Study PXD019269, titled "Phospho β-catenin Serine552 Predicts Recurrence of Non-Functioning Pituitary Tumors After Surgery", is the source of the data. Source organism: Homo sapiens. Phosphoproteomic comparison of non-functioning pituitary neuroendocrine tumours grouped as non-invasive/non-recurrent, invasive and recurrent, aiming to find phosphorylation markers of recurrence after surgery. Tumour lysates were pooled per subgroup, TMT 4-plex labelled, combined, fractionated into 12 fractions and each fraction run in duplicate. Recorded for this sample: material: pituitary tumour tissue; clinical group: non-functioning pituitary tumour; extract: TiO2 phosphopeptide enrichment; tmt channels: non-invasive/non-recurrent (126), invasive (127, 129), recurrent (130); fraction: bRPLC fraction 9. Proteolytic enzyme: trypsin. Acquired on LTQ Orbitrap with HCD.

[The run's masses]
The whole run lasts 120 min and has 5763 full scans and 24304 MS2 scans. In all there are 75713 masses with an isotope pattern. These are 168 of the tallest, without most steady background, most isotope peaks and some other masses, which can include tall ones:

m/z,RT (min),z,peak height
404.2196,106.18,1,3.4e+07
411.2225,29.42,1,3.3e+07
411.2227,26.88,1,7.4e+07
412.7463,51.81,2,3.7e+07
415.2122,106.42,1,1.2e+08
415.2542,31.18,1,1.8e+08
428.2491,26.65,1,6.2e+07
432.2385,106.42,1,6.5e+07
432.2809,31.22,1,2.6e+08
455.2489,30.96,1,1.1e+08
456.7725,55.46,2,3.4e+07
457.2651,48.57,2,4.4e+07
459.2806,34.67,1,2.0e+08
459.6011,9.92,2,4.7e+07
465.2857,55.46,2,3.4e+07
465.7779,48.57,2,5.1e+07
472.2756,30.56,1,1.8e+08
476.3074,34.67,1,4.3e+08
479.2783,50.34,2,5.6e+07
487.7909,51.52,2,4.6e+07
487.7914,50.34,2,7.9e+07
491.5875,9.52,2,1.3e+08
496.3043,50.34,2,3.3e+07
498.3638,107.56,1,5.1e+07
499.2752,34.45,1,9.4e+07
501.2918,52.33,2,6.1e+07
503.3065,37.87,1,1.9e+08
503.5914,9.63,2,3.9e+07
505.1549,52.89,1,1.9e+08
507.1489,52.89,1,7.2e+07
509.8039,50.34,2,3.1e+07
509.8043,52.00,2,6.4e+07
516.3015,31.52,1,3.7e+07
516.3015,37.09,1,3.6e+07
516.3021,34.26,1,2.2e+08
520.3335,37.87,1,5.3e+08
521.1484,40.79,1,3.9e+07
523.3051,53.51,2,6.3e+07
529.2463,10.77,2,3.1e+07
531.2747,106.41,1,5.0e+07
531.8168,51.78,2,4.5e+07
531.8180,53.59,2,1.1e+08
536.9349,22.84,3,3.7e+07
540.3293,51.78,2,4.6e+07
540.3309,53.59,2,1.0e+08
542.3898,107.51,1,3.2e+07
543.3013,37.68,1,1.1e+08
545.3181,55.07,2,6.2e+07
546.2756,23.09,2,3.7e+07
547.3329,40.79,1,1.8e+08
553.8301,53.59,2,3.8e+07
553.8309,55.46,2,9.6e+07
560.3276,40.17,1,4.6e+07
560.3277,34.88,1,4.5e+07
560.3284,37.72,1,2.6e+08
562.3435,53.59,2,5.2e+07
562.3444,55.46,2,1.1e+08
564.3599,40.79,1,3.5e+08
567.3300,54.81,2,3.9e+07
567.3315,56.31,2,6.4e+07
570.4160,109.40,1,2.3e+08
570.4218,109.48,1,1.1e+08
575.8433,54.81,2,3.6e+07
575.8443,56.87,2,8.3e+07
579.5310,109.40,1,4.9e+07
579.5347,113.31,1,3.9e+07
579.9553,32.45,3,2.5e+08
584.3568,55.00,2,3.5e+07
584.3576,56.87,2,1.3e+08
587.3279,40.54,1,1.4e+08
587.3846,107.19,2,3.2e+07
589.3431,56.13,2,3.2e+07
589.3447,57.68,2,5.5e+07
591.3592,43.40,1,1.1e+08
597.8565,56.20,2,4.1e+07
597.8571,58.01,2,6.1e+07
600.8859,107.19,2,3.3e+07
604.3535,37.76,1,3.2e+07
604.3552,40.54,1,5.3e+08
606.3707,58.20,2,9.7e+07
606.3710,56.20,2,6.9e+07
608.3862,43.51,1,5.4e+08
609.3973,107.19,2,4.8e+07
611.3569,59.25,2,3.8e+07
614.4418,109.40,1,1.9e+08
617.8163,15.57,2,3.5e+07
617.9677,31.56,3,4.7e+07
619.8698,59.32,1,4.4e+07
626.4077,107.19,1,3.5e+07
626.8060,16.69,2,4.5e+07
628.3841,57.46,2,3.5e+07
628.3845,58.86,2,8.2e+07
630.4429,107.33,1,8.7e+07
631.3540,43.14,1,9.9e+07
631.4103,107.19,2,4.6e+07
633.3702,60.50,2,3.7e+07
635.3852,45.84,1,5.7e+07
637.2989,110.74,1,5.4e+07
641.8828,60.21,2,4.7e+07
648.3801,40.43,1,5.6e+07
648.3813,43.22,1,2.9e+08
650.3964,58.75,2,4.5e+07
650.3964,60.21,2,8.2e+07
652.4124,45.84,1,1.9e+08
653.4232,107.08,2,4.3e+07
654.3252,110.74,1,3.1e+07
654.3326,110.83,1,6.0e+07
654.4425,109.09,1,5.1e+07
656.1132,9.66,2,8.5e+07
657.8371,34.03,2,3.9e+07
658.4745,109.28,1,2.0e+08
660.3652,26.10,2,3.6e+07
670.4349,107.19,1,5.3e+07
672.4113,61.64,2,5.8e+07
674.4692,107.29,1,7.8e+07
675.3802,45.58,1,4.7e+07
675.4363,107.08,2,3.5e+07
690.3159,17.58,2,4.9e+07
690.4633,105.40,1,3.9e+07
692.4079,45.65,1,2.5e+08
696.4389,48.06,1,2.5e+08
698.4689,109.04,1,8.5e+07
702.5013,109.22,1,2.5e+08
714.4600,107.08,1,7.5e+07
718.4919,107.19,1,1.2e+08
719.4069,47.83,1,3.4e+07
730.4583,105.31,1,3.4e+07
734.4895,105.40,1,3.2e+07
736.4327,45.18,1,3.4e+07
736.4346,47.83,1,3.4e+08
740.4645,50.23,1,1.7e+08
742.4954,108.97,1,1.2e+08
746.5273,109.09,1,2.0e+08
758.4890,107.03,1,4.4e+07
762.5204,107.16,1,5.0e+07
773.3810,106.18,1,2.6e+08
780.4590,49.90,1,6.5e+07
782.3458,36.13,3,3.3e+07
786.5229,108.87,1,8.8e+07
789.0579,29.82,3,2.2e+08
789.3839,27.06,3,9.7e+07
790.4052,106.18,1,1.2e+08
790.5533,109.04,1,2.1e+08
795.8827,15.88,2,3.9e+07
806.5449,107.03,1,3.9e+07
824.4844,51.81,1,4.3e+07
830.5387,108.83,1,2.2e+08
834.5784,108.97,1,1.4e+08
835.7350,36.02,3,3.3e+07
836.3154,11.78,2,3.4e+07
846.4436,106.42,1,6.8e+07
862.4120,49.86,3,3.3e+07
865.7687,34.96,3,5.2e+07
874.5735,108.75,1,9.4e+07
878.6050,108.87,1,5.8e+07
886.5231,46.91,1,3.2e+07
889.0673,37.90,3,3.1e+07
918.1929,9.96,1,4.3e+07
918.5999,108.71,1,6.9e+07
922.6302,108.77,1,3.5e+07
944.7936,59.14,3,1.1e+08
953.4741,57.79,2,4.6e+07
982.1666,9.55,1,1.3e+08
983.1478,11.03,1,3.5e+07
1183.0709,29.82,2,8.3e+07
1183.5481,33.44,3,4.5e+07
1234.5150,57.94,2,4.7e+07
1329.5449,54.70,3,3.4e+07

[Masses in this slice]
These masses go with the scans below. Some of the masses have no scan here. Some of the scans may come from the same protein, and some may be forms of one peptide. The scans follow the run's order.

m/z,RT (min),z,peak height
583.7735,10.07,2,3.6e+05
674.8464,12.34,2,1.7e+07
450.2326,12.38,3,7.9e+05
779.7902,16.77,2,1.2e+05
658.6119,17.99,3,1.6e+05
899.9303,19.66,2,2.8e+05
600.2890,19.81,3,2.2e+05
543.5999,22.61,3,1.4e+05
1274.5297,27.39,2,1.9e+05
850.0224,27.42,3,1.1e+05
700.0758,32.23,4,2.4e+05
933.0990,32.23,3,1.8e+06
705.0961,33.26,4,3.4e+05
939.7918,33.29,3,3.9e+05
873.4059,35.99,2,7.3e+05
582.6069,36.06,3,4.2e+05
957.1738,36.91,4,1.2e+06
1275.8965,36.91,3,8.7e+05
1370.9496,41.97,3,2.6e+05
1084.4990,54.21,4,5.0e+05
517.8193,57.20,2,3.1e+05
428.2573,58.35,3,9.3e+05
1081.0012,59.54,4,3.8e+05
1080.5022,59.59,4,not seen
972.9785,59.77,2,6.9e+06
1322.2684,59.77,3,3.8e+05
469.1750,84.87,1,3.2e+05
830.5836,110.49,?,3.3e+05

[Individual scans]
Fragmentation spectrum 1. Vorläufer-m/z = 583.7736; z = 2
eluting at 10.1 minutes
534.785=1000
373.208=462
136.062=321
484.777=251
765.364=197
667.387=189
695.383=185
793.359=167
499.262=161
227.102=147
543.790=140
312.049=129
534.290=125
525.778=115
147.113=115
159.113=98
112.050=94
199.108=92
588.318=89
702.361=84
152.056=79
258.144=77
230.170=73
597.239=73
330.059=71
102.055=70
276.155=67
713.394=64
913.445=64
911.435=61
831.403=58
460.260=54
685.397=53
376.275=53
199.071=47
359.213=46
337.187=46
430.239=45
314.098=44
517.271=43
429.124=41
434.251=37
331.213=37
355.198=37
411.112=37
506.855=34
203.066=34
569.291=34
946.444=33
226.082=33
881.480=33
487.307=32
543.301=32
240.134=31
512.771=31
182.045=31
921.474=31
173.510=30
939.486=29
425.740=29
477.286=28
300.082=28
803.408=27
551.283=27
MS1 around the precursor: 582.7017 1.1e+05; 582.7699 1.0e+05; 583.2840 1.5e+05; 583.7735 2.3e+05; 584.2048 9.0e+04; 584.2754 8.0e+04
Peak labels: 359.213 is b1, 460.260 is b2, 588.318 is b3, 702.361 is b4, 831.403 is b5, 203.066 is y2-NH3, 803.408 is a5, 102.055 is immonium E, 230.170 is cleaved tag
Rank 1: [TMT6plex]-ETQNENNS as its M+2 isotope (low, 60%); another sequence or form (low, 40%)

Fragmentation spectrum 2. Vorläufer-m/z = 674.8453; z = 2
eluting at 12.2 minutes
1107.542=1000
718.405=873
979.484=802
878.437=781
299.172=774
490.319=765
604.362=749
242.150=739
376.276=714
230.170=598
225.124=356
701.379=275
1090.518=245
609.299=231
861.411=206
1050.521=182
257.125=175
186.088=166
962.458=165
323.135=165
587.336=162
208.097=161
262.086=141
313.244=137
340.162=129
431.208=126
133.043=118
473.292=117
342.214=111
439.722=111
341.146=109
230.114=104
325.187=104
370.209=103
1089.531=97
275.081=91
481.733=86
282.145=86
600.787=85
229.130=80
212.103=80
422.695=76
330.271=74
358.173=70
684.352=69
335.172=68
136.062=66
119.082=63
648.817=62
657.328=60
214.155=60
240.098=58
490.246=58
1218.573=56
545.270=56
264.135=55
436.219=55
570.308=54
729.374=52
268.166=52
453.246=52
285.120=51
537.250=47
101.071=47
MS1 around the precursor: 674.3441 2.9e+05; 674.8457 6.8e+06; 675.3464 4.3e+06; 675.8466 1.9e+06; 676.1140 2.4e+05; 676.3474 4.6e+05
Peak labels: 376.276 is y1, 490.319 is y2, 604.362 is y3, 718.405 is y4, 878.437 is y5, 439.722 is y5 2+, 979.484 is y6, 490.246 is y6 2+, 1050.521 is y7, 1107.542 is y8, 242.150 is b2, 299.172 is b3, 370.209 is b4, 473.292 is y2-NH3, 587.336 is y3-NH3, 701.379 is y4-NH3, 861.411 is y5-NH3, 431.208 is y5-NH3 2+, 962.458 is y6-NH3, 481.733 is y6-NH3 2+, 1089.531 is y8-H2O, 1090.518 is y8-NH3, 545.270 is y8-H2O 2+, 1218.573 is y9-NH3, 609.299 is y9-H2O 2+, 225.124 is b2-NH3, 282.145 is b3-NH3, 453.246 is b5-H2O, 214.155 is a2, 342.214 is a4, 186.088 is internal QG, 212.103 is internal GAT-H2O, 230.114 is internal GAT, 257.125 is internal QGA, 262.086 is internal TC[Carbamidomethyl], 275.081 is internal C[Carbamidomethyl]N, 358.173 is internal QGAT, 101.071 is immonium Q, 133.043 is immonium C(cam), 230.170 is cleaved tag
Rank 1: LQGATC[Carbamidomethyl]NNNK[TMT6plex] (high, 99%)

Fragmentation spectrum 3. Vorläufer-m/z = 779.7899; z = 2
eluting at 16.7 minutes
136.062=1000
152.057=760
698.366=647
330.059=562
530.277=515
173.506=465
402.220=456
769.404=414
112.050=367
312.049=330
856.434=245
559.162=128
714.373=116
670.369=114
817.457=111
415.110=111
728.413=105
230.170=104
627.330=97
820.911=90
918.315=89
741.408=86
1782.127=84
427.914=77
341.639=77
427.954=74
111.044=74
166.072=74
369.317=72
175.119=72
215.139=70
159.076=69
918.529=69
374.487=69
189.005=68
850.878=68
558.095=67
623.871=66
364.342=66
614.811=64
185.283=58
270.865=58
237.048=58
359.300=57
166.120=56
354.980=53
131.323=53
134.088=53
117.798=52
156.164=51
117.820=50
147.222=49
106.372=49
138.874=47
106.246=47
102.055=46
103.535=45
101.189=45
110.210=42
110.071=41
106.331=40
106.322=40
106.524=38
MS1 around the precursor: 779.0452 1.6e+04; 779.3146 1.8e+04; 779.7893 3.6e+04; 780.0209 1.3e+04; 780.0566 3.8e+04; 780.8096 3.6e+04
Peak labels: 402.220 is b2, 530.277 is b3, 627.330 is b4, 698.366 is b5, 769.404 is b6, 856.434 is b7, 670.369 is a5, 741.408 is a6, 230.170 is cleaved tag
Rank 1: [TMT6plex]-GDQPAASGDS[Phospho]DDD (high, 99%)

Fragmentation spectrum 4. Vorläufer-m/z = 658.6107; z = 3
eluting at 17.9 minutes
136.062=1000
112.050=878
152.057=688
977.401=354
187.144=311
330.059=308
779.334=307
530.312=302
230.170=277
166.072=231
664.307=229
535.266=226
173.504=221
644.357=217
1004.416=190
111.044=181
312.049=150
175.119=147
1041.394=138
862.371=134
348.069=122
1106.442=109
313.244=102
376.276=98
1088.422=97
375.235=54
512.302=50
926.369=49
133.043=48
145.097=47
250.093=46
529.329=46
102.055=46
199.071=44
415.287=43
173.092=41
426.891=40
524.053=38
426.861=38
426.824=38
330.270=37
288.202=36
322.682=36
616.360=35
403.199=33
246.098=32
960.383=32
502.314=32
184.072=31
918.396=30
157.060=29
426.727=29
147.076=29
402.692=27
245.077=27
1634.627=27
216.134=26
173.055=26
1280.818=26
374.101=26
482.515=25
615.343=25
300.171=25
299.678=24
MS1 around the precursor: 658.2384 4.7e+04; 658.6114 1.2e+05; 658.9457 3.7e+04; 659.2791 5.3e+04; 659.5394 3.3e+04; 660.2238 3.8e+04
Peak labels: 175.119 is y1, 288.202 is y2, 375.235 is y3, 535.266 is y4, 664.307 is y5, 779.334 is y6, 926.369 is y7, 1041.394 is y8, 173.055 is b2, 530.312 is b3, 644.357 is b4, 322.682 is b4 2+, 862.371 is y7-CH4SO, 977.401 is y8-CH4SO, 1106.442 is y9-CH4SO, 512.302 is b3-H2O, 502.314 is a3, 616.360 is a4, 529.329 is internal GK[TMT6plex]N, 102.055 is immonium E, 133.043 is immonium C(cam), 230.170 is cleaved tag
Rank 1: DGK[TMT6plex]NC[Carbamidomethyl]EDM[Oxidation]DEC[Carbamidomethyl]SIR (high, 99%)

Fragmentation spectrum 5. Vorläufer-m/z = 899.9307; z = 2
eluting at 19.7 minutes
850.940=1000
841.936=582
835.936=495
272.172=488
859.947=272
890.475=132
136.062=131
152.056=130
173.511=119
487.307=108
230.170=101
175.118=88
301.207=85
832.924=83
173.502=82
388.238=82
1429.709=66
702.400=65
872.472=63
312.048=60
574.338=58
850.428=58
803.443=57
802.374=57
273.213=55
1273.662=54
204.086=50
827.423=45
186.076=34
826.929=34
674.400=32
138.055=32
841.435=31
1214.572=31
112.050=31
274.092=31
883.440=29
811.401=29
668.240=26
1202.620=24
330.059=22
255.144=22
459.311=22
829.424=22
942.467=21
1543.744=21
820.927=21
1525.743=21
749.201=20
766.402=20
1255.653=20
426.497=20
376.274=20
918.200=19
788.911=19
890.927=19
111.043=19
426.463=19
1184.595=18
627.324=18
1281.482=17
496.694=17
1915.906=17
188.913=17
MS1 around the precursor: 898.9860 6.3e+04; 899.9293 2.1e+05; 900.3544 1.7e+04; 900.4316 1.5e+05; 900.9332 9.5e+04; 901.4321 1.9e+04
Peak labels: 175.118 is y1, 272.172 is y2, 301.207 is b1, 388.238 is b2, 487.307 is b3, 574.338 is b4, 702.400 is b5, 803.443 is b6, 890.475 is b7, 1202.620 is b10, 1273.662 is b11, 255.144 is y2-NH3, 811.401 is y8-H3PO4, 1214.572 is y12-H3PO4, 872.472 is b7-H2O, 1255.653 is b11-H2O, 1429.709 is b13-H3PO4, 273.213 is a1, 459.311 is a3, 674.400 is a5, 850.940 is parent-H3PO4 2+, 890.927 is parent-H2O 2+, 230.170 is cleaved tag
Rank 1: [TMT6plex]-ASVSQTSPQSASS[Phospho]PR (fairly high, 95%)

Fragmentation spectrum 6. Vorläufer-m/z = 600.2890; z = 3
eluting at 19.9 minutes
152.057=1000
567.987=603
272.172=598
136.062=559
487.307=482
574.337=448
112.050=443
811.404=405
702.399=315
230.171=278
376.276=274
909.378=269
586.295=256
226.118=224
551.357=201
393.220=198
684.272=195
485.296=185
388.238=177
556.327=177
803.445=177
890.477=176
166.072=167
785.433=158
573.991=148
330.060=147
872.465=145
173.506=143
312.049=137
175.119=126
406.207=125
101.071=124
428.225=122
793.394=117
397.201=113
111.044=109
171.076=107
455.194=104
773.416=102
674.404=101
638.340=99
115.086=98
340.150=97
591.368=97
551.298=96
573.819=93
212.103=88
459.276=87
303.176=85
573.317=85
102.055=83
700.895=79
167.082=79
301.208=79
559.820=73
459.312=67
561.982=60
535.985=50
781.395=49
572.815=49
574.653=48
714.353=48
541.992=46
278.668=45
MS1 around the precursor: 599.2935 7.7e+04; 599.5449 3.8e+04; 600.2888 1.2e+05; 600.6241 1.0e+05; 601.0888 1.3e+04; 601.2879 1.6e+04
Same neutral mass as scan 5, in a different charge state and at about the same time. Shared peaks include that scan's b2, b3, b4, b5, b6, b7, y1 and y2.
Peak labels: 175.119 is y1, 272.172 is y2, 684.272 is y6, 909.378 is y8, 455.194 is y8 2+, 301.208 is b1, 388.238 is b2, 487.307 is b3, 574.337 is b4, 702.399 is b5, 803.445 is b6, 890.477 is b7, 428.225 is y4-H3PO4, 586.295 is y6-H3PO4, 714.353 is y7-H3PO4, 811.404 is y8-H3PO4, 406.207 is y8-H3PO4 2+, 556.327 is b4-H2O, 785.433 is b6-H2O, 872.465 is b7-H2O, 459.312 is a3, 674.404 is a5, 101.071 is immonium Q, 230.171 is cleaved tag
Rank 1: [TMT6plex]-ASVSQTSPQSASS[Phospho]PR (medium, 80%); [TMT6plex]-ASVSQTSPQSAS[Phospho]SPR (very low, 15%)
The peaks do not settle the modification site.

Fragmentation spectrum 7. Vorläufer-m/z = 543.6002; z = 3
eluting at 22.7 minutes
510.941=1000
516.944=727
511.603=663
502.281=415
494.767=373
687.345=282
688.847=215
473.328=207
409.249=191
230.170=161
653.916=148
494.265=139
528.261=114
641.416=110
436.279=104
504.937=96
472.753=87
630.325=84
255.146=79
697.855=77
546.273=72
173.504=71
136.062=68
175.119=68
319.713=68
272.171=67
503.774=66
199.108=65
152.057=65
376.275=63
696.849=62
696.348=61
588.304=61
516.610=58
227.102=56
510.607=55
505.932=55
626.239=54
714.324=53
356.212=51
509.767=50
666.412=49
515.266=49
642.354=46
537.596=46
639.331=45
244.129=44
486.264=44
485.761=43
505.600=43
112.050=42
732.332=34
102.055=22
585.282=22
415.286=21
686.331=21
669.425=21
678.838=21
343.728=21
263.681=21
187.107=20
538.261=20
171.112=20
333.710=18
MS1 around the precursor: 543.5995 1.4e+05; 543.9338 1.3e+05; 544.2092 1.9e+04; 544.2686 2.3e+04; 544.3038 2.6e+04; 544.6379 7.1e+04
Peak labels: 175.119 is y1, 272.171 is y2, 343.728 is y4 2+, 409.249 is y5 2+, 502.281 is y7 2+, 588.304 is y9 2+, 626.239 is b4, 255.146 is y2-NH3, 669.425 is y4-NH3, 356.212 is b2-H3PO4, 528.261 is b4-H3PO4, 585.282 is b5-H3PO4, 714.324 is b6-H3PO4, 630.325 is b9-H3PO4 2+, 510.941 is parent-H3PO4 3+, 537.596 is parent-H2O 3+, 102.055 is immonium E, 230.170 is cleaved tag
Rank 1: [TMT6plex]-GS[Phospho]GDGEMGK[TMT6plex]PR (high, 99%)

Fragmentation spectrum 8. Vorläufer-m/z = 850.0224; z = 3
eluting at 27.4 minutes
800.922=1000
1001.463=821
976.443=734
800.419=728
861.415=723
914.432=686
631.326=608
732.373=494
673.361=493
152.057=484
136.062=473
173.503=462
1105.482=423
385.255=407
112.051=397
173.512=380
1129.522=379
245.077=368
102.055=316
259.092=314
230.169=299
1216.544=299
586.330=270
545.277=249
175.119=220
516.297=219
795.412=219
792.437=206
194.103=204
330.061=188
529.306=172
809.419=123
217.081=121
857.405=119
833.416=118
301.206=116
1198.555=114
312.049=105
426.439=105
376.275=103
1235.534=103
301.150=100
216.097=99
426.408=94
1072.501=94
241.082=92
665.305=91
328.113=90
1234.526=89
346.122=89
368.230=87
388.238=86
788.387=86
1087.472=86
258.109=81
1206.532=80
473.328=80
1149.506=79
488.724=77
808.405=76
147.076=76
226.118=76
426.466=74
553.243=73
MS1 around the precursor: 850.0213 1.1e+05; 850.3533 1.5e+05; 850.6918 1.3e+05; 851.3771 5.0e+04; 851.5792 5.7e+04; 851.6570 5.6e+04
Peak labels: 175.119 is y1, 385.255 is y3, 529.306 is y5, 586.330 is y6, 673.361 is y7, 788.387 is y8, 301.206 is b1, 388.238 is b2, 516.297 is b3, 631.326 is b4, 732.373 is b5, 861.415 is b6, 976.443 is b7, 1105.482 is b8, 1234.526 is b9, 368.230 is y3-NH3, 857.405 is y9-H3PO4, 914.432 is y10-H3PO4, 1001.463 is y11-H3PO4, 1072.501 is y12-H3PO4, 1129.522 is y13-H3PO4, 1216.544 is y14-H3PO4, 1087.472 is b8-H2O, 833.416 is a6, 1206.532 is a9, 216.097 is internal SQ, 217.081 is internal DT, 241.082 is internal EE-H2O, 245.077 is internal ED, 259.092 is internal EE, 328.113 is internal DTE-H2O, 346.122 is internal DTE, 102.055 is immonium E, 230.169 is cleaved tag, 1235.534 is b9 M+1
Rank 1: [TMT6plex]-ASQDTEDEESGASGS[Phospho]DSGGSPLR (high, 98%)

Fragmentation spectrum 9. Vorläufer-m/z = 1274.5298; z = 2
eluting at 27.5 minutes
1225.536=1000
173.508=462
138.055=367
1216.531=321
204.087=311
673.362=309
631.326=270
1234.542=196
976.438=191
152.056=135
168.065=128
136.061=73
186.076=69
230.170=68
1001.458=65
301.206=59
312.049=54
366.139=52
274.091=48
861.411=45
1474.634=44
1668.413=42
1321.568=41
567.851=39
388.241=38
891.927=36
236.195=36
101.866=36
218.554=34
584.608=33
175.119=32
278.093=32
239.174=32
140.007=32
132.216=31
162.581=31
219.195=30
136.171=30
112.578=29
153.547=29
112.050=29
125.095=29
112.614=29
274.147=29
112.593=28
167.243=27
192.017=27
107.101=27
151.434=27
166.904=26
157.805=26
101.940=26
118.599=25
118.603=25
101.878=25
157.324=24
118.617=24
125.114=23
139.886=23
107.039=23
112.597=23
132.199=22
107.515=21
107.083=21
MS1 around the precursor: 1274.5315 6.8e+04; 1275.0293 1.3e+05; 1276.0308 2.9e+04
Peak labels: 175.119 is y1, 673.362 is y7, 301.206 is b1, 388.241 is b2, 631.326 is b4, 861.411 is b6, 976.438 is b7, 1234.542 is b9, 1321.568 is b10, 1001.458 is y11-H3PO4, 1474.634 is y16-H3PO4, 1216.531 is b9-H2O, 1225.536 is parent-H3PO4 2+, 230.170 is cleaved tag
Rank 1: [TMT6plex]-ASQDTEDEESGAS[Phospho]GSDSGGSPLR (low, 45%); [TMT6plex]-ASQDTEDEESGASGS[Phospho]DSGGSPLR (low, 40%); another sequence or form (very low, 15%)
The peaks do not settle the modification site.

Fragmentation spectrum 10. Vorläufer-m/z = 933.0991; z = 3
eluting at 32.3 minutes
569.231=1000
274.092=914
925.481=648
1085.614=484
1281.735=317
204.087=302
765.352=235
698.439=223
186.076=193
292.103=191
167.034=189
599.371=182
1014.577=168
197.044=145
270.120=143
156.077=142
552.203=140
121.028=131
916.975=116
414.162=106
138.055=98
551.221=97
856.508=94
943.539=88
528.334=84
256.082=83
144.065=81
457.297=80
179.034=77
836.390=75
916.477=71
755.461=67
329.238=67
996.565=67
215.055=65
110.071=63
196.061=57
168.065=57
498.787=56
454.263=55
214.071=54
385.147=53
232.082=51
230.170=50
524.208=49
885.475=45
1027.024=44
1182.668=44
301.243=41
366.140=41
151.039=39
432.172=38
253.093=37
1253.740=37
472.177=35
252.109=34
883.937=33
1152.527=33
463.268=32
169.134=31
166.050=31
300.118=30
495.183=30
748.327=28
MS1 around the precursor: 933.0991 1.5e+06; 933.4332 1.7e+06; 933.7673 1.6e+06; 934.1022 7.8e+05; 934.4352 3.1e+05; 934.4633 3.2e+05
Peak labels: 156.077 is y1, 270.120 is y2, 385.147 is y3, 472.177 is y4, 569.231 is y5, 765.352 is y7, 836.390 is y8, 1152.527 is y12, 329.238 is b1, 457.297 is b2, 528.334 is b3, 599.371 is b4, 698.439 is b5, 755.461 is b6, 856.508 is b7, 943.539 is b8, 1014.577 is b9, 1085.614 is b10, 1182.668 is b11, 1281.735 is b12, 252.109 is y2-H2O, 253.093 is y2-NH3, 551.221 is y5-H2O, 552.203 is y5-NH3, 748.327 is y7-NH3, 996.565 is b9-H2O, 301.243 is a1, 1253.740 is a12, 138.055 is HexNAc fragment, 144.065 is HexNAc fragment, 168.065 is HexNAc-2H2O, 186.076 is HexNAc-H2O, 204.087 is HexNAc, 274.092 is NeuAc-H2O, 292.103 is NeuAc, 366.140 is HexHexNAc, 925.481 is Y0 2+, 1027.024 is Y1 2+, 300.118 is internal PSD, 414.162 is internal PSDN, 110.071 is immonium H, 230.170 is cleaved tag
Rank 1: [TMT6plex]-VQAAVGTSAAPVPSDNH with O-linked sugar of composition HexNAc1Hex1NeuAc2 (+947.323 Da); the site is not settled (fairly high, 90%)

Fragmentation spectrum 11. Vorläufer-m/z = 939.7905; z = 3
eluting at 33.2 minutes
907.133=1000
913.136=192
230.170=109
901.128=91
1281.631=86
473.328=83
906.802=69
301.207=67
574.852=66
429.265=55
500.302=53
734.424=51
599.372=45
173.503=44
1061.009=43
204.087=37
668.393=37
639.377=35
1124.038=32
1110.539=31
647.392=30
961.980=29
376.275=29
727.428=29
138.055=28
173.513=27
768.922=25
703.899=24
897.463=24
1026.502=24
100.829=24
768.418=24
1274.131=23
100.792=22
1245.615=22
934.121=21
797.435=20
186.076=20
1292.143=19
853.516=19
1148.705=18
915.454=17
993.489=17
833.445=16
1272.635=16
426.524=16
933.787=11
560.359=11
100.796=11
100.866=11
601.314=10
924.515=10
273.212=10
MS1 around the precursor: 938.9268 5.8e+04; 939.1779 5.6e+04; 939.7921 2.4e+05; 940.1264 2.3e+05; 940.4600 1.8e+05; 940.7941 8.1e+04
Peak labels: 376.275 is y1, 473.328 is y2, 560.359 is y3, 647.392 is y4, 734.424 is y5, 1148.705 is y7, 574.852 is y7 2+, 639.377 is y8 2+, 703.899 is y9 2+, 768.418 is y10 2+, 897.463 is y12 2+, 961.980 is y13 2+, 1026.502 is y14 2+, 301.207 is b1, 429.265 is b2, 500.302 is b3, 599.372 is b4, 1061.009 is y15-H3PO4 2+, 1110.539 is y16-H3PO4 2+, 668.393 is b5-H3PO4, 797.435 is b6-H3PO4, 993.489 is b14-H3PO4 2+, 1124.038 is b17-H3PO4 2+, 273.212 is a1, 907.133 is parent-H3PO4 3+, 933.787 is parent-H2O 3+, 934.121 is parent-NH3 3+, 230.170 is cleaved tag, 768.922 is y10 2+ M+1
Rank 1: [TMT6plex]-AQAVS[Phospho]EEEEEEEGK[TMT6plex]SSSPK[TMT6plex] (high, 99%)

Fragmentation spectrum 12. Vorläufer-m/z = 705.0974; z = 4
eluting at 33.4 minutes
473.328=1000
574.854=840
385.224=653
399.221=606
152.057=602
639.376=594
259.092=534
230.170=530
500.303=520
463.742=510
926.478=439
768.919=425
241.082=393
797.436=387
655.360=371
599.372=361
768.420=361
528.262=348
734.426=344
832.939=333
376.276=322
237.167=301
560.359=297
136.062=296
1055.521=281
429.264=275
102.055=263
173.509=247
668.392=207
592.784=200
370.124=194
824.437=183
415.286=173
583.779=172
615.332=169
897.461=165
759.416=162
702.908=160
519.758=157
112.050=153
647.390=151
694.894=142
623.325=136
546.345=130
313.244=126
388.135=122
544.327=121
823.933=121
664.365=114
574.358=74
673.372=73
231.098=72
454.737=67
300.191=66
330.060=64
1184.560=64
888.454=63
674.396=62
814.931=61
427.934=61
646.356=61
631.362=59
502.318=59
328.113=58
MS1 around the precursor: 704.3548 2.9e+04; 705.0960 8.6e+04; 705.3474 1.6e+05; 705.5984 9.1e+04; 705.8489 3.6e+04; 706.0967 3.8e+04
Same neutral mass as scan 11, at another charge and at about the same time. Shared peaks include that scan's y2, y3, y4, y5, y7 2+, y8 2+, y10 2+ and y12 2+.
Peak labels: 376.276 is y1, 473.328 is y2, 237.167 is y2 2+, 560.359 is y3, 647.390 is y4, 734.426 is y5, 546.345 is y6 2+, 574.854 is y7 2+, 639.376 is y8 2+, 768.420 is y10 2+, 832.939 is y11 2+, 897.461 is y12 2+, 429.264 is b2, 500.303 is b3, 599.372 is b4, 694.894 is y9-H2O 2+, 759.416 is y10-H2O 2+, 823.933 is y11-H2O 2+, 888.454 is y12-H2O 2+, 668.392 is b5-H3PO4, 797.436 is b6-H3PO4, 926.478 is b7-H3PO4, 1055.521 is b8-H3PO4, 1184.560 is b9-H3PO4, 231.098 is internal EE-CO, 241.082 is internal EE-H2O, 259.092 is internal EE, 370.124 is internal EEE-H2O, 388.135 is internal EEE, 415.286 is internal GK[TMT6plex], 502.318 is internal GK[TMT6plex]S, 544.327 is internal EGK[TMT6plex], 631.362 is internal EGK[TMT6plex]S, 673.372 is internal EEGK[TMT6plex], 102.055 is immonium E, 230.170 is cleaved tag, 768.919 is y10 2+ M+1, 824.437 is y11-H2O 2+ M+1
Rank 1: [TMT6plex]-AQAVS[Phospho]EEEEEEEGK[TMT6plex]SSSPK[TMT6plex] (high, 99%)

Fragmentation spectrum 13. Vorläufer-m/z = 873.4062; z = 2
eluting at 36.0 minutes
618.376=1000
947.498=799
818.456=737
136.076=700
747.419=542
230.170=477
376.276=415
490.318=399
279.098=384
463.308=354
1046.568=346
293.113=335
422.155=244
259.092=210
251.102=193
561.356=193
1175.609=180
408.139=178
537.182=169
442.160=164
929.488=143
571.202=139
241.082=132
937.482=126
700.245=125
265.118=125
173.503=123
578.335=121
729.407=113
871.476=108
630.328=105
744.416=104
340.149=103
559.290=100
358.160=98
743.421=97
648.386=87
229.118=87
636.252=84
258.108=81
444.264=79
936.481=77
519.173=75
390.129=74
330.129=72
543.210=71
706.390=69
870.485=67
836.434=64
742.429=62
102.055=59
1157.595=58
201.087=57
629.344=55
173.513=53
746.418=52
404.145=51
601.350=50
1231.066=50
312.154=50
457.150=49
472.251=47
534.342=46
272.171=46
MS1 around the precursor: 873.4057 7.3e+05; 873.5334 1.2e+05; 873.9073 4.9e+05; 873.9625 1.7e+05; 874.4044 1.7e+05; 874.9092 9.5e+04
Peak labels: 376.276 is y1, 490.318 is y2, 561.356 is y3, 618.376 is y4, 747.419 is y5, 818.456 is y6, 947.498 is y7, 1046.568 is y8, 1175.609 is y9, 279.098 is b2, 442.160 is b3, 571.202 is b4, 700.245 is b5, 601.350 is y4-NH3, 729.407 is y5-H2O, 929.488 is y7-H2O, 1157.595 is y9-H2O, 251.102 is a2, 543.210 is a4, 201.087 is internal EA, 229.118 is internal EV, 241.082 is internal EE-H2O, 258.108 is internal AEG, 259.092 is internal EE, 265.118 is internal YE-CO, 293.113 is internal YE, 330.129 is internal EAE, 340.149 is internal EEV-H2O, 358.160 is internal EEV, 390.129 is internal DYE-H2O, 404.145 is internal YEE-H2O, 408.139 is internal DYE, 422.155 is internal YEE, 537.182 is internal DYEE, 102.055 is immonium E, 136.076 is immonium Y, 230.170 is cleaved tag
Rank 1: YDYEEVEAEGANK[TMT6plex] (high, 99%)

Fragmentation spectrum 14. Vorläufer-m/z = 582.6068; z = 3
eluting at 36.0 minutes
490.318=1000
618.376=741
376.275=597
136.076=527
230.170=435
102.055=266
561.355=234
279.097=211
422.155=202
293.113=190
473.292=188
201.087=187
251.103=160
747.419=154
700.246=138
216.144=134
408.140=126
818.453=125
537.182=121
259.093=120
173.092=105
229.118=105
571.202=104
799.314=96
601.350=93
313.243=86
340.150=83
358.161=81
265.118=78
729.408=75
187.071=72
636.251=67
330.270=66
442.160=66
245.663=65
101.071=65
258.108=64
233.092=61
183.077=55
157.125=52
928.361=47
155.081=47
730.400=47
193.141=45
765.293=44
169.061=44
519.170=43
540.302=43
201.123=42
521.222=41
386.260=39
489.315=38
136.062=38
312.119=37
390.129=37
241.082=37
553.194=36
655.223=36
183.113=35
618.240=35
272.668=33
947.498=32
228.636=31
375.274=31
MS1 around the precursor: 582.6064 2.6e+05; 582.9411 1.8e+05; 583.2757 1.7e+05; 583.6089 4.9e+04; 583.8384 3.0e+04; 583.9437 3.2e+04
Same neutral mass as scan 13, in a different charge state and at about the same time. The peaks in common include that scan's b5, y1, y2, y3, y4, y5, y6 and y7.
Peak labels: 376.275 is y1, 490.318 is y2, 245.663 is y2 2+, 561.355 is y3, 618.376 is y4, 747.419 is y5, 818.453 is y6, 947.498 is y7, 279.097 is b2, 442.160 is b3, 571.202 is b4, 700.246 is b5, 799.314 is b6, 928.361 is b7, 473.292 is y2-NH3, 272.668 is y3-NH3 2+, 601.350 is y4-NH3, 729.408 is y5-H2O, 730.400 is y5-NH3, 553.194 is b4-H2O, 251.103 is a2, 169.061 is internal EG-H2O, 173.092 is internal EA-CO, 183.077 is internal EA-H2O, 187.071 is internal EG, 201.087 is internal EA, 201.123 is internal EV-CO, 229.118 is internal EV, 241.082 is internal EE-H2O, 258.108 is internal AEG, 259.093 is internal EE, 265.118 is internal YE-CO, 293.113 is internal YE, 340.150 is internal EEV-H2O, 358.161 is internal EEV, 390.129 is internal DYE-H2O, 408.140 is internal DYE, 422.155 is internal YEE, 521.222 is internal YEEV, 537.182 is internal DYEE, 102.055 is immonium E, 136.076 is immonium Y, 230.170 is cleaved tag
Rank 1: YDYEEVEAEGANK[TMT6plex] (high, 99%)

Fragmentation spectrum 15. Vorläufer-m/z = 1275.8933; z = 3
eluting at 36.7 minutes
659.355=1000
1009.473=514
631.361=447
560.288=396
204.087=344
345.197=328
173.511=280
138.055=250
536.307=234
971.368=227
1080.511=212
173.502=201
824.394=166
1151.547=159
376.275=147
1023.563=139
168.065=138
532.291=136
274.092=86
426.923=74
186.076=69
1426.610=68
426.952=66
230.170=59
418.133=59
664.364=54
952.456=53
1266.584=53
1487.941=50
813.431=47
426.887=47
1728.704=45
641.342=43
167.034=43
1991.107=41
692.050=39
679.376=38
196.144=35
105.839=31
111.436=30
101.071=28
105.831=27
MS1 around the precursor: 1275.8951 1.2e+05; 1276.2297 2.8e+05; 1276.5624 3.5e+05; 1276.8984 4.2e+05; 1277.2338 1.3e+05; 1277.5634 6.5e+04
Peak labels: 376.275 is y1, 536.307 is y2, 664.364 is y3, 824.394 is y4, 952.456 is y5, 1009.473 is y6, 1080.511 is y7, 1151.547 is y8, 1266.584 is y9, 1426.610 is y10, 345.197 is b1, 560.288 is b3, 659.355 is b4, 813.431 is b6, 1023.563 is b8, 641.342 is b4-H2O, 532.291 is a3, 631.361 is a4, 101.071 is immonium Q, 230.170 is cleaved tag
Rank 1: [TMT6plex]-DSQVPGPIGC[Carbamidomethyl]NC[Carbamidomethyl]DPQGSVSSQC[Carbamidomethyl]DAAGQC[Carbamidomethyl]QC[Carbamidomethyl]K[TMT6plex] (high, 99%)

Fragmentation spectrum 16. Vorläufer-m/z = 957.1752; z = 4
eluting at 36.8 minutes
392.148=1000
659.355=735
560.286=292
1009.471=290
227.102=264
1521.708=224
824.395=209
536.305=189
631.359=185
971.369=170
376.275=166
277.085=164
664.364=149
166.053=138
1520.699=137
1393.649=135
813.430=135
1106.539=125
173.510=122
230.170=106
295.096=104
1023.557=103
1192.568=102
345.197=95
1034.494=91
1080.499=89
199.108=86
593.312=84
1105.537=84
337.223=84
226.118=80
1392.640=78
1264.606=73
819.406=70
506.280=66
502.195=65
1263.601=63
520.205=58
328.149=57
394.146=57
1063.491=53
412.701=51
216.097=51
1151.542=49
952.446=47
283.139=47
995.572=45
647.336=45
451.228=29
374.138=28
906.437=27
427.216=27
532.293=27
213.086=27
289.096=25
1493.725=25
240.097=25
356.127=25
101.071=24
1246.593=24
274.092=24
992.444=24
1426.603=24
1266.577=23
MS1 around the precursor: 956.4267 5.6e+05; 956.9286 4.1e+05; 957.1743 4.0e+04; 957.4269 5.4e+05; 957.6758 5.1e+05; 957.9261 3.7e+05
The same neutral mass as scan 15, in a different charge state and at about the same time. The peaks in common include that scan's y3, y4, y5, y6, y7, y8, y9 and y10.
Peak labels: 376.275 is y1, 536.305 is y2, 664.364 is y3, 824.395 is y4, 412.701 is y4 2+, 952.446 is y5, 1009.471 is y6, 1080.499 is y7, 1151.542 is y8, 1266.577 is y9, 1426.603 is y10, 345.197 is b1, 560.286 is b3, 659.355 is b4, 813.430 is b6, 1023.557 is b8, 647.336 is y3-NH3, 992.444 is y6-NH3, 1063.491 is y7-NH3, 532.293 is a3, 631.359 is a4, 995.572 is a8, 283.139 is internal PQG, 101.071 is immonium Q, 230.170 is cleaved tag
Rank 1: [TMT6plex]-DSQVPGPIGC[Carbamidomethyl]NC[Carbamidomethyl]DPQGSVSSQC[Carbamidomethyl]DAAGQC[Carbamidomethyl]QC[Carbamidomethyl]K[TMT6plex] (high, 99%)

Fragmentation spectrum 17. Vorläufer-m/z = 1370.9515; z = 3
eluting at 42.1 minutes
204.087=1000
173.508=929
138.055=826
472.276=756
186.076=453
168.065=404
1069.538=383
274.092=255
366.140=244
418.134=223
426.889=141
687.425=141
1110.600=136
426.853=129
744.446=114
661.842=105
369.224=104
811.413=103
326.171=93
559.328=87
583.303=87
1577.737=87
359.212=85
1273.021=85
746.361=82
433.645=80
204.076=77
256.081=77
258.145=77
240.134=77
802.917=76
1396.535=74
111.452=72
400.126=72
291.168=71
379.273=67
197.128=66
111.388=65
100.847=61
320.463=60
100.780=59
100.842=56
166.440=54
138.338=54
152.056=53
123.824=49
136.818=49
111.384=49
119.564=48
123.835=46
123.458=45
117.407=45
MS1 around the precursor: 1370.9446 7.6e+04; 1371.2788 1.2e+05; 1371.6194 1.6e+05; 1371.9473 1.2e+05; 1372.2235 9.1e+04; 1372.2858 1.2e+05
Peak labels: no ion series assigned
Rank 1: no reliable match

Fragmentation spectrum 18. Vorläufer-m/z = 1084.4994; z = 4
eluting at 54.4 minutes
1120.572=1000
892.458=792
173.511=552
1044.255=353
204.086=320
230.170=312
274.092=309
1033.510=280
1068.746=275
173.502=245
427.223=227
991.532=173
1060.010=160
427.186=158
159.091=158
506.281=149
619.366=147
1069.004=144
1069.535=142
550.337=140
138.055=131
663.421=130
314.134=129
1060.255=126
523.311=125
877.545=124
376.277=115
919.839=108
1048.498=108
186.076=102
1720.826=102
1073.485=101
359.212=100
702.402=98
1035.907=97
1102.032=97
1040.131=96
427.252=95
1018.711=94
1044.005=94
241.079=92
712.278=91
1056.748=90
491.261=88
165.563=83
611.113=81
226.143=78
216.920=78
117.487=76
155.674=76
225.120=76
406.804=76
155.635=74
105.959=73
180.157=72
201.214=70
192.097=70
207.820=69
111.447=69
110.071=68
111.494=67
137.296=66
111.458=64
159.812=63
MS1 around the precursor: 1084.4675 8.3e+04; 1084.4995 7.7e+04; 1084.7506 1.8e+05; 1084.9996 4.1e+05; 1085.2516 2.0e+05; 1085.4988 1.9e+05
Peak labels: 376.277 is y1, 523.311 is y2, 1040.131 is y22 3+, 359.212 is b1, 506.281 is b2, 619.366 is b3, 892.458 is b6, 991.532 is b7, 1120.572 is b8, 1720.826 is b14, 1073.485 is y14-NH3 2+, 702.402 is b4-H2O, 1060.010 is parent-H3PO4 4+, 314.134 is internal PTD, 110.071 is immonium H, 159.091 is immonium W, 230.170 is cleaved tag, 1060.255 is parent-H3PO4 4+ M+1
Rank 1: [TMT6plex]-EFITGDVEPTDAESEWHS[Phospho]ENEEEEK[TMT6plex]LAGDM[Oxidation]K[TMT6plex] (low, 45%); [TMT6plex]-EFITGDVEPTDAES[Phospho]EWHSENEEEEK[TMT6plex]LAGDM[Oxidation]K[TMT6plex] (very low, 35%); [TMT6plex]-EFITGDVEPT[Phospho]DAESEWHSENEEEEK[TMT6plex]LAGDM[Oxidation]K[TMT6plex] (very low, 10%)
The peaks do not settle the modification site.

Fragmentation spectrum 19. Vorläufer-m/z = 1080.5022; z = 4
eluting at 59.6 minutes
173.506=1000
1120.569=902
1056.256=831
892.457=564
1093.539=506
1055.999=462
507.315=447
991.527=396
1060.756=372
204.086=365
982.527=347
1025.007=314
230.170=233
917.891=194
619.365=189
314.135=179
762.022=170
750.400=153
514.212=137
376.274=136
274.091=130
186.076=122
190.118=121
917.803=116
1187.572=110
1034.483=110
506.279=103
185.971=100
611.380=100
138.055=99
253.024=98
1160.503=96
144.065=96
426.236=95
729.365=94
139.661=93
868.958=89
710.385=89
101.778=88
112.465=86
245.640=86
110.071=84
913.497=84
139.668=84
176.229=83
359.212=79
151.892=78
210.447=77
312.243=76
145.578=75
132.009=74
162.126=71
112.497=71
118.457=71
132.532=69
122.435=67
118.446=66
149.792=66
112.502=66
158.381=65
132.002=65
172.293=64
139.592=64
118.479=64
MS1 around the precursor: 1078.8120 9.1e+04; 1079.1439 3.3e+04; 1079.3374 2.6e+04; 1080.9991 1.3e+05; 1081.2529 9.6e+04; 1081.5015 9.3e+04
Peak labels: 376.274 is y1, 507.315 is y2, 750.400 is y5, 868.958 is y11 2+, 762.022 is y15 3+, 359.212 is b1, 506.279 is b2, 619.365 is b3, 892.457 is b6, 991.527 is b7, 1120.569 is b8, 1025.007 is y14-H3PO4 2+, 1093.539 is y15-H3PO4 2+, 1055.999 is parent-H3PO4 4+, 314.135 is internal PTD, 514.212 is internal PTDAE, 110.071 is immonium H, 230.170 is cleaved tag, 1056.256 is parent-H3PO4 4+ M+1
Rank 1: [TMT6plex]-EFITGDVEPTDAESEWHS[Phospho]ENEEEEK[TMT6plex]LAGDMK[TMT6plex] (fairly high, 85%); another sequence or form (very low, 15%)

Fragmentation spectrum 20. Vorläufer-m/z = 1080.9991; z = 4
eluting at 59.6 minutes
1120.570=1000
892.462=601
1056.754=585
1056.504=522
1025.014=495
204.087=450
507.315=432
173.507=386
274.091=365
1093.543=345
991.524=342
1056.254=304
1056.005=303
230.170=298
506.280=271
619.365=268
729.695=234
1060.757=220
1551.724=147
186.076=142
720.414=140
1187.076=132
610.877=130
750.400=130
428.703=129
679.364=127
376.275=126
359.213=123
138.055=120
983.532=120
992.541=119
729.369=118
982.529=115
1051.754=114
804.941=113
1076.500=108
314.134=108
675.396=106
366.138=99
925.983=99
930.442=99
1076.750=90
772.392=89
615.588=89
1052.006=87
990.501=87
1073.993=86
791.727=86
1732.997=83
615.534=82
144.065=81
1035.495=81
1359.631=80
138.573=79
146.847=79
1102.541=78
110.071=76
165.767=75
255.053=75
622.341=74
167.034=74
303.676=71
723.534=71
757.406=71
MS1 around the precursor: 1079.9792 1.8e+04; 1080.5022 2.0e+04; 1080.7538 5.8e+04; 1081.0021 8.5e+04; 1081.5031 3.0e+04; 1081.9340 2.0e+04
Peak labels: 376.275 is y1, 507.315 is y2, 622.341 is y3, 679.364 is y4, 750.400 is y5, 610.877 is y7 2+, 675.396 is y8 2+, 925.983 is y12 2+, 990.501 is y13 2+, 1073.993 is y14 2+, 359.213 is b1, 506.280 is b2, 619.365 is b3, 720.414 is b4, 892.462 is b6, 991.524 is b7, 1120.570 is b8, 1025.014 is y14-H3PO4 2+, 1093.543 is y15-H3PO4 2+, 1056.005 is parent-H3PO4 4+, 314.134 is internal PTD, 110.071 is immonium H, 230.170 is cleaved tag, 1056.254 is parent-H3PO4 4+ M+1, 1056.504 is parent-H3PO4 4+ M+2, 1056.754 is parent-H3PO4 4+ M+3
Rank 1: [TMT6plex]-EFITGDVEPTDAESEWHS[Phospho]ENEEEEK[TMT6plex]LAGDMK[TMT6plex] as its M+2 isotope (fairly high, 95%)

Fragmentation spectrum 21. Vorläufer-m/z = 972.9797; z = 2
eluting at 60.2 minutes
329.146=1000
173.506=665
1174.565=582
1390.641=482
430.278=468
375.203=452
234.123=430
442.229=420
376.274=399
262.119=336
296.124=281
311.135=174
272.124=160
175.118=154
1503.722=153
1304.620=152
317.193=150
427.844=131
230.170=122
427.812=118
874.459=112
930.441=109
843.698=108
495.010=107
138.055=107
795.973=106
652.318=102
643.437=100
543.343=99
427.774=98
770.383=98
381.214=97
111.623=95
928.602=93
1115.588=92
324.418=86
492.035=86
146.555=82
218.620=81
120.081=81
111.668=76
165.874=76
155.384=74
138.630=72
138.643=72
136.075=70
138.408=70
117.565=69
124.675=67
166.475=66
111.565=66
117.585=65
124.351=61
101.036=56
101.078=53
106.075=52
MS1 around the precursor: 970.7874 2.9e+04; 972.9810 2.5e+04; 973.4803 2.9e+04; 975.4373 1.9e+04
Peak labels: no ion series assigned
Rank 1: no confident match

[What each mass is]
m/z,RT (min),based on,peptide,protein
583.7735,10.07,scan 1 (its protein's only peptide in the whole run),[TMT6plex]-ETQNENNS as its M+2 isotope (uncertain),"CFAP91, if the peptide is right (rests on one peptide)"
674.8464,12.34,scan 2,LQGATC[Carbamidomethyl]NNNK[TMT6plex],DYNC1H1
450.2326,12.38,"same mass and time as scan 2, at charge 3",LQGATC[Carbamidomethyl]NNNK[TMT6plex],DYNC1H1
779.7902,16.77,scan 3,[TMT6plex]-GDQPAASGDS[Phospho]DDD,PGRMC1
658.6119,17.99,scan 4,DGK[TMT6plex]NC[Carbamidomethyl]EDM[Oxidation]DEC[Carbamidomethyl]SIR,FBN1
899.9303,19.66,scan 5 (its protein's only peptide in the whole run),[TMT6plex]-ASVSQTSPQSASS[Phospho]PR,RB1CC1 (rests on one peptide)
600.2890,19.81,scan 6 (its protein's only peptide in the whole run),[TMT6plex]-ASVSQTSPQSASS[Phospho]PR (site uncertain),RB1CC1 (rests on one peptide)
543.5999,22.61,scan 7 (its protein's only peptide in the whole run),[TMT6plex]-GS[Phospho]GDGEMGK[TMT6plex]PR,GMDS (rests on one peptide)
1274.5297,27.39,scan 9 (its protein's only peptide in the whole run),[TMT6plex]-ASQDTEDEESGAS[Phospho]GSDSGGSPLR (site uncertain),CASC3 (rests on one peptide)
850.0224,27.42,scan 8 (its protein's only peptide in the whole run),[TMT6plex]-ASQDTEDEESGASGS[Phospho]DSGGSPLR,CASC3 (rests on one peptide)
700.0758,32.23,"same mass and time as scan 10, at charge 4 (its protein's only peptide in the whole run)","[TMT6plex]-VQAAVGTSAAPVPSDNH, carrying O-linked sugar of composition HexNAc1Hex1NeuAc2 (+947.323 Da) at an undetermined site",APOE (rests on one peptide)
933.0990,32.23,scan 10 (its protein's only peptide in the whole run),[TMT6plex]-VQAAVGTSAAPVPSDNH with O-linked sugar of composition HexNAc1Hex1NeuAc2 (+947.323 Da); the site is not settled,APOE (rests on one peptide)
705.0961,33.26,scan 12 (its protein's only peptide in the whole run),[TMT6plex]-AQAVS[Phospho]EEEEEEEGK[TMT6plex]SSSPK[TMT6plex],DDX24 (rests on one peptide)
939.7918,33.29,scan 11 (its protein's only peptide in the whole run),[TMT6plex]-AQAVS[Phospho]EEEEEEEGK[TMT6plex]SSSPK[TMT6plex],DDX24 (rests on one peptide)
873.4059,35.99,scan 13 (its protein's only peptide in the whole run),YDYEEVEAEGANK[TMT6plex],PGM1 (rests on one peptide)
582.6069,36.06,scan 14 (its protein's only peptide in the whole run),YDYEEVEAEGANK[TMT6plex],PGM1 (rests on one peptide)
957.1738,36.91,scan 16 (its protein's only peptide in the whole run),[TMT6plex]-DSQVPGPIGC[Carbamidomethyl]NC[Carbamidomethyl]DPQGSVSSQC[Carbamidomethyl]DAAGQC[Carbamidomethyl]QC[Carbamidomethyl]K[TMT6plex],HSPG2 (rests on one peptide)
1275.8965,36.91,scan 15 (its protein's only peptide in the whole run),[TMT6plex]-DSQVPGPIGC[Carbamidomethyl]NC[Carbamidomethyl]DPQGSVSSQC[Carbamidomethyl]DAAGQC[Carbamidomethyl]QC[Carbamidomethyl]K[TMT6plex],HSPG2 (rests on one peptide)
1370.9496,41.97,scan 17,unknown,-
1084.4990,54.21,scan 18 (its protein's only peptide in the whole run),[TMT6plex]-EFITGDVEPTDAESEWHS[Phospho]ENEEEEK[TMT6plex]LAGDM[Oxidation]K[TMT6plex] (site uncertain),NAP1L4 (rests on one peptide)
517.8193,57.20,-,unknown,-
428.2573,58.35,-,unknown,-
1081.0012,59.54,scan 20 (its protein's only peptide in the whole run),[TMT6plex]-EFITGDVEPTDAESEWHS[Phospho]ENEEEEK[TMT6plex]LAGDMK[TMT6plex] as its M+2 isotope,NAP1L4 (rests on one peptide)
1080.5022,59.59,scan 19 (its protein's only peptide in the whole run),[TMT6plex]-EFITGDVEPTDAESEWHS[Phospho]ENEEEEK[TMT6plex]LAGDMK[TMT6plex],NAP1L4 (rests on one peptide)
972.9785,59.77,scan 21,unknown,-
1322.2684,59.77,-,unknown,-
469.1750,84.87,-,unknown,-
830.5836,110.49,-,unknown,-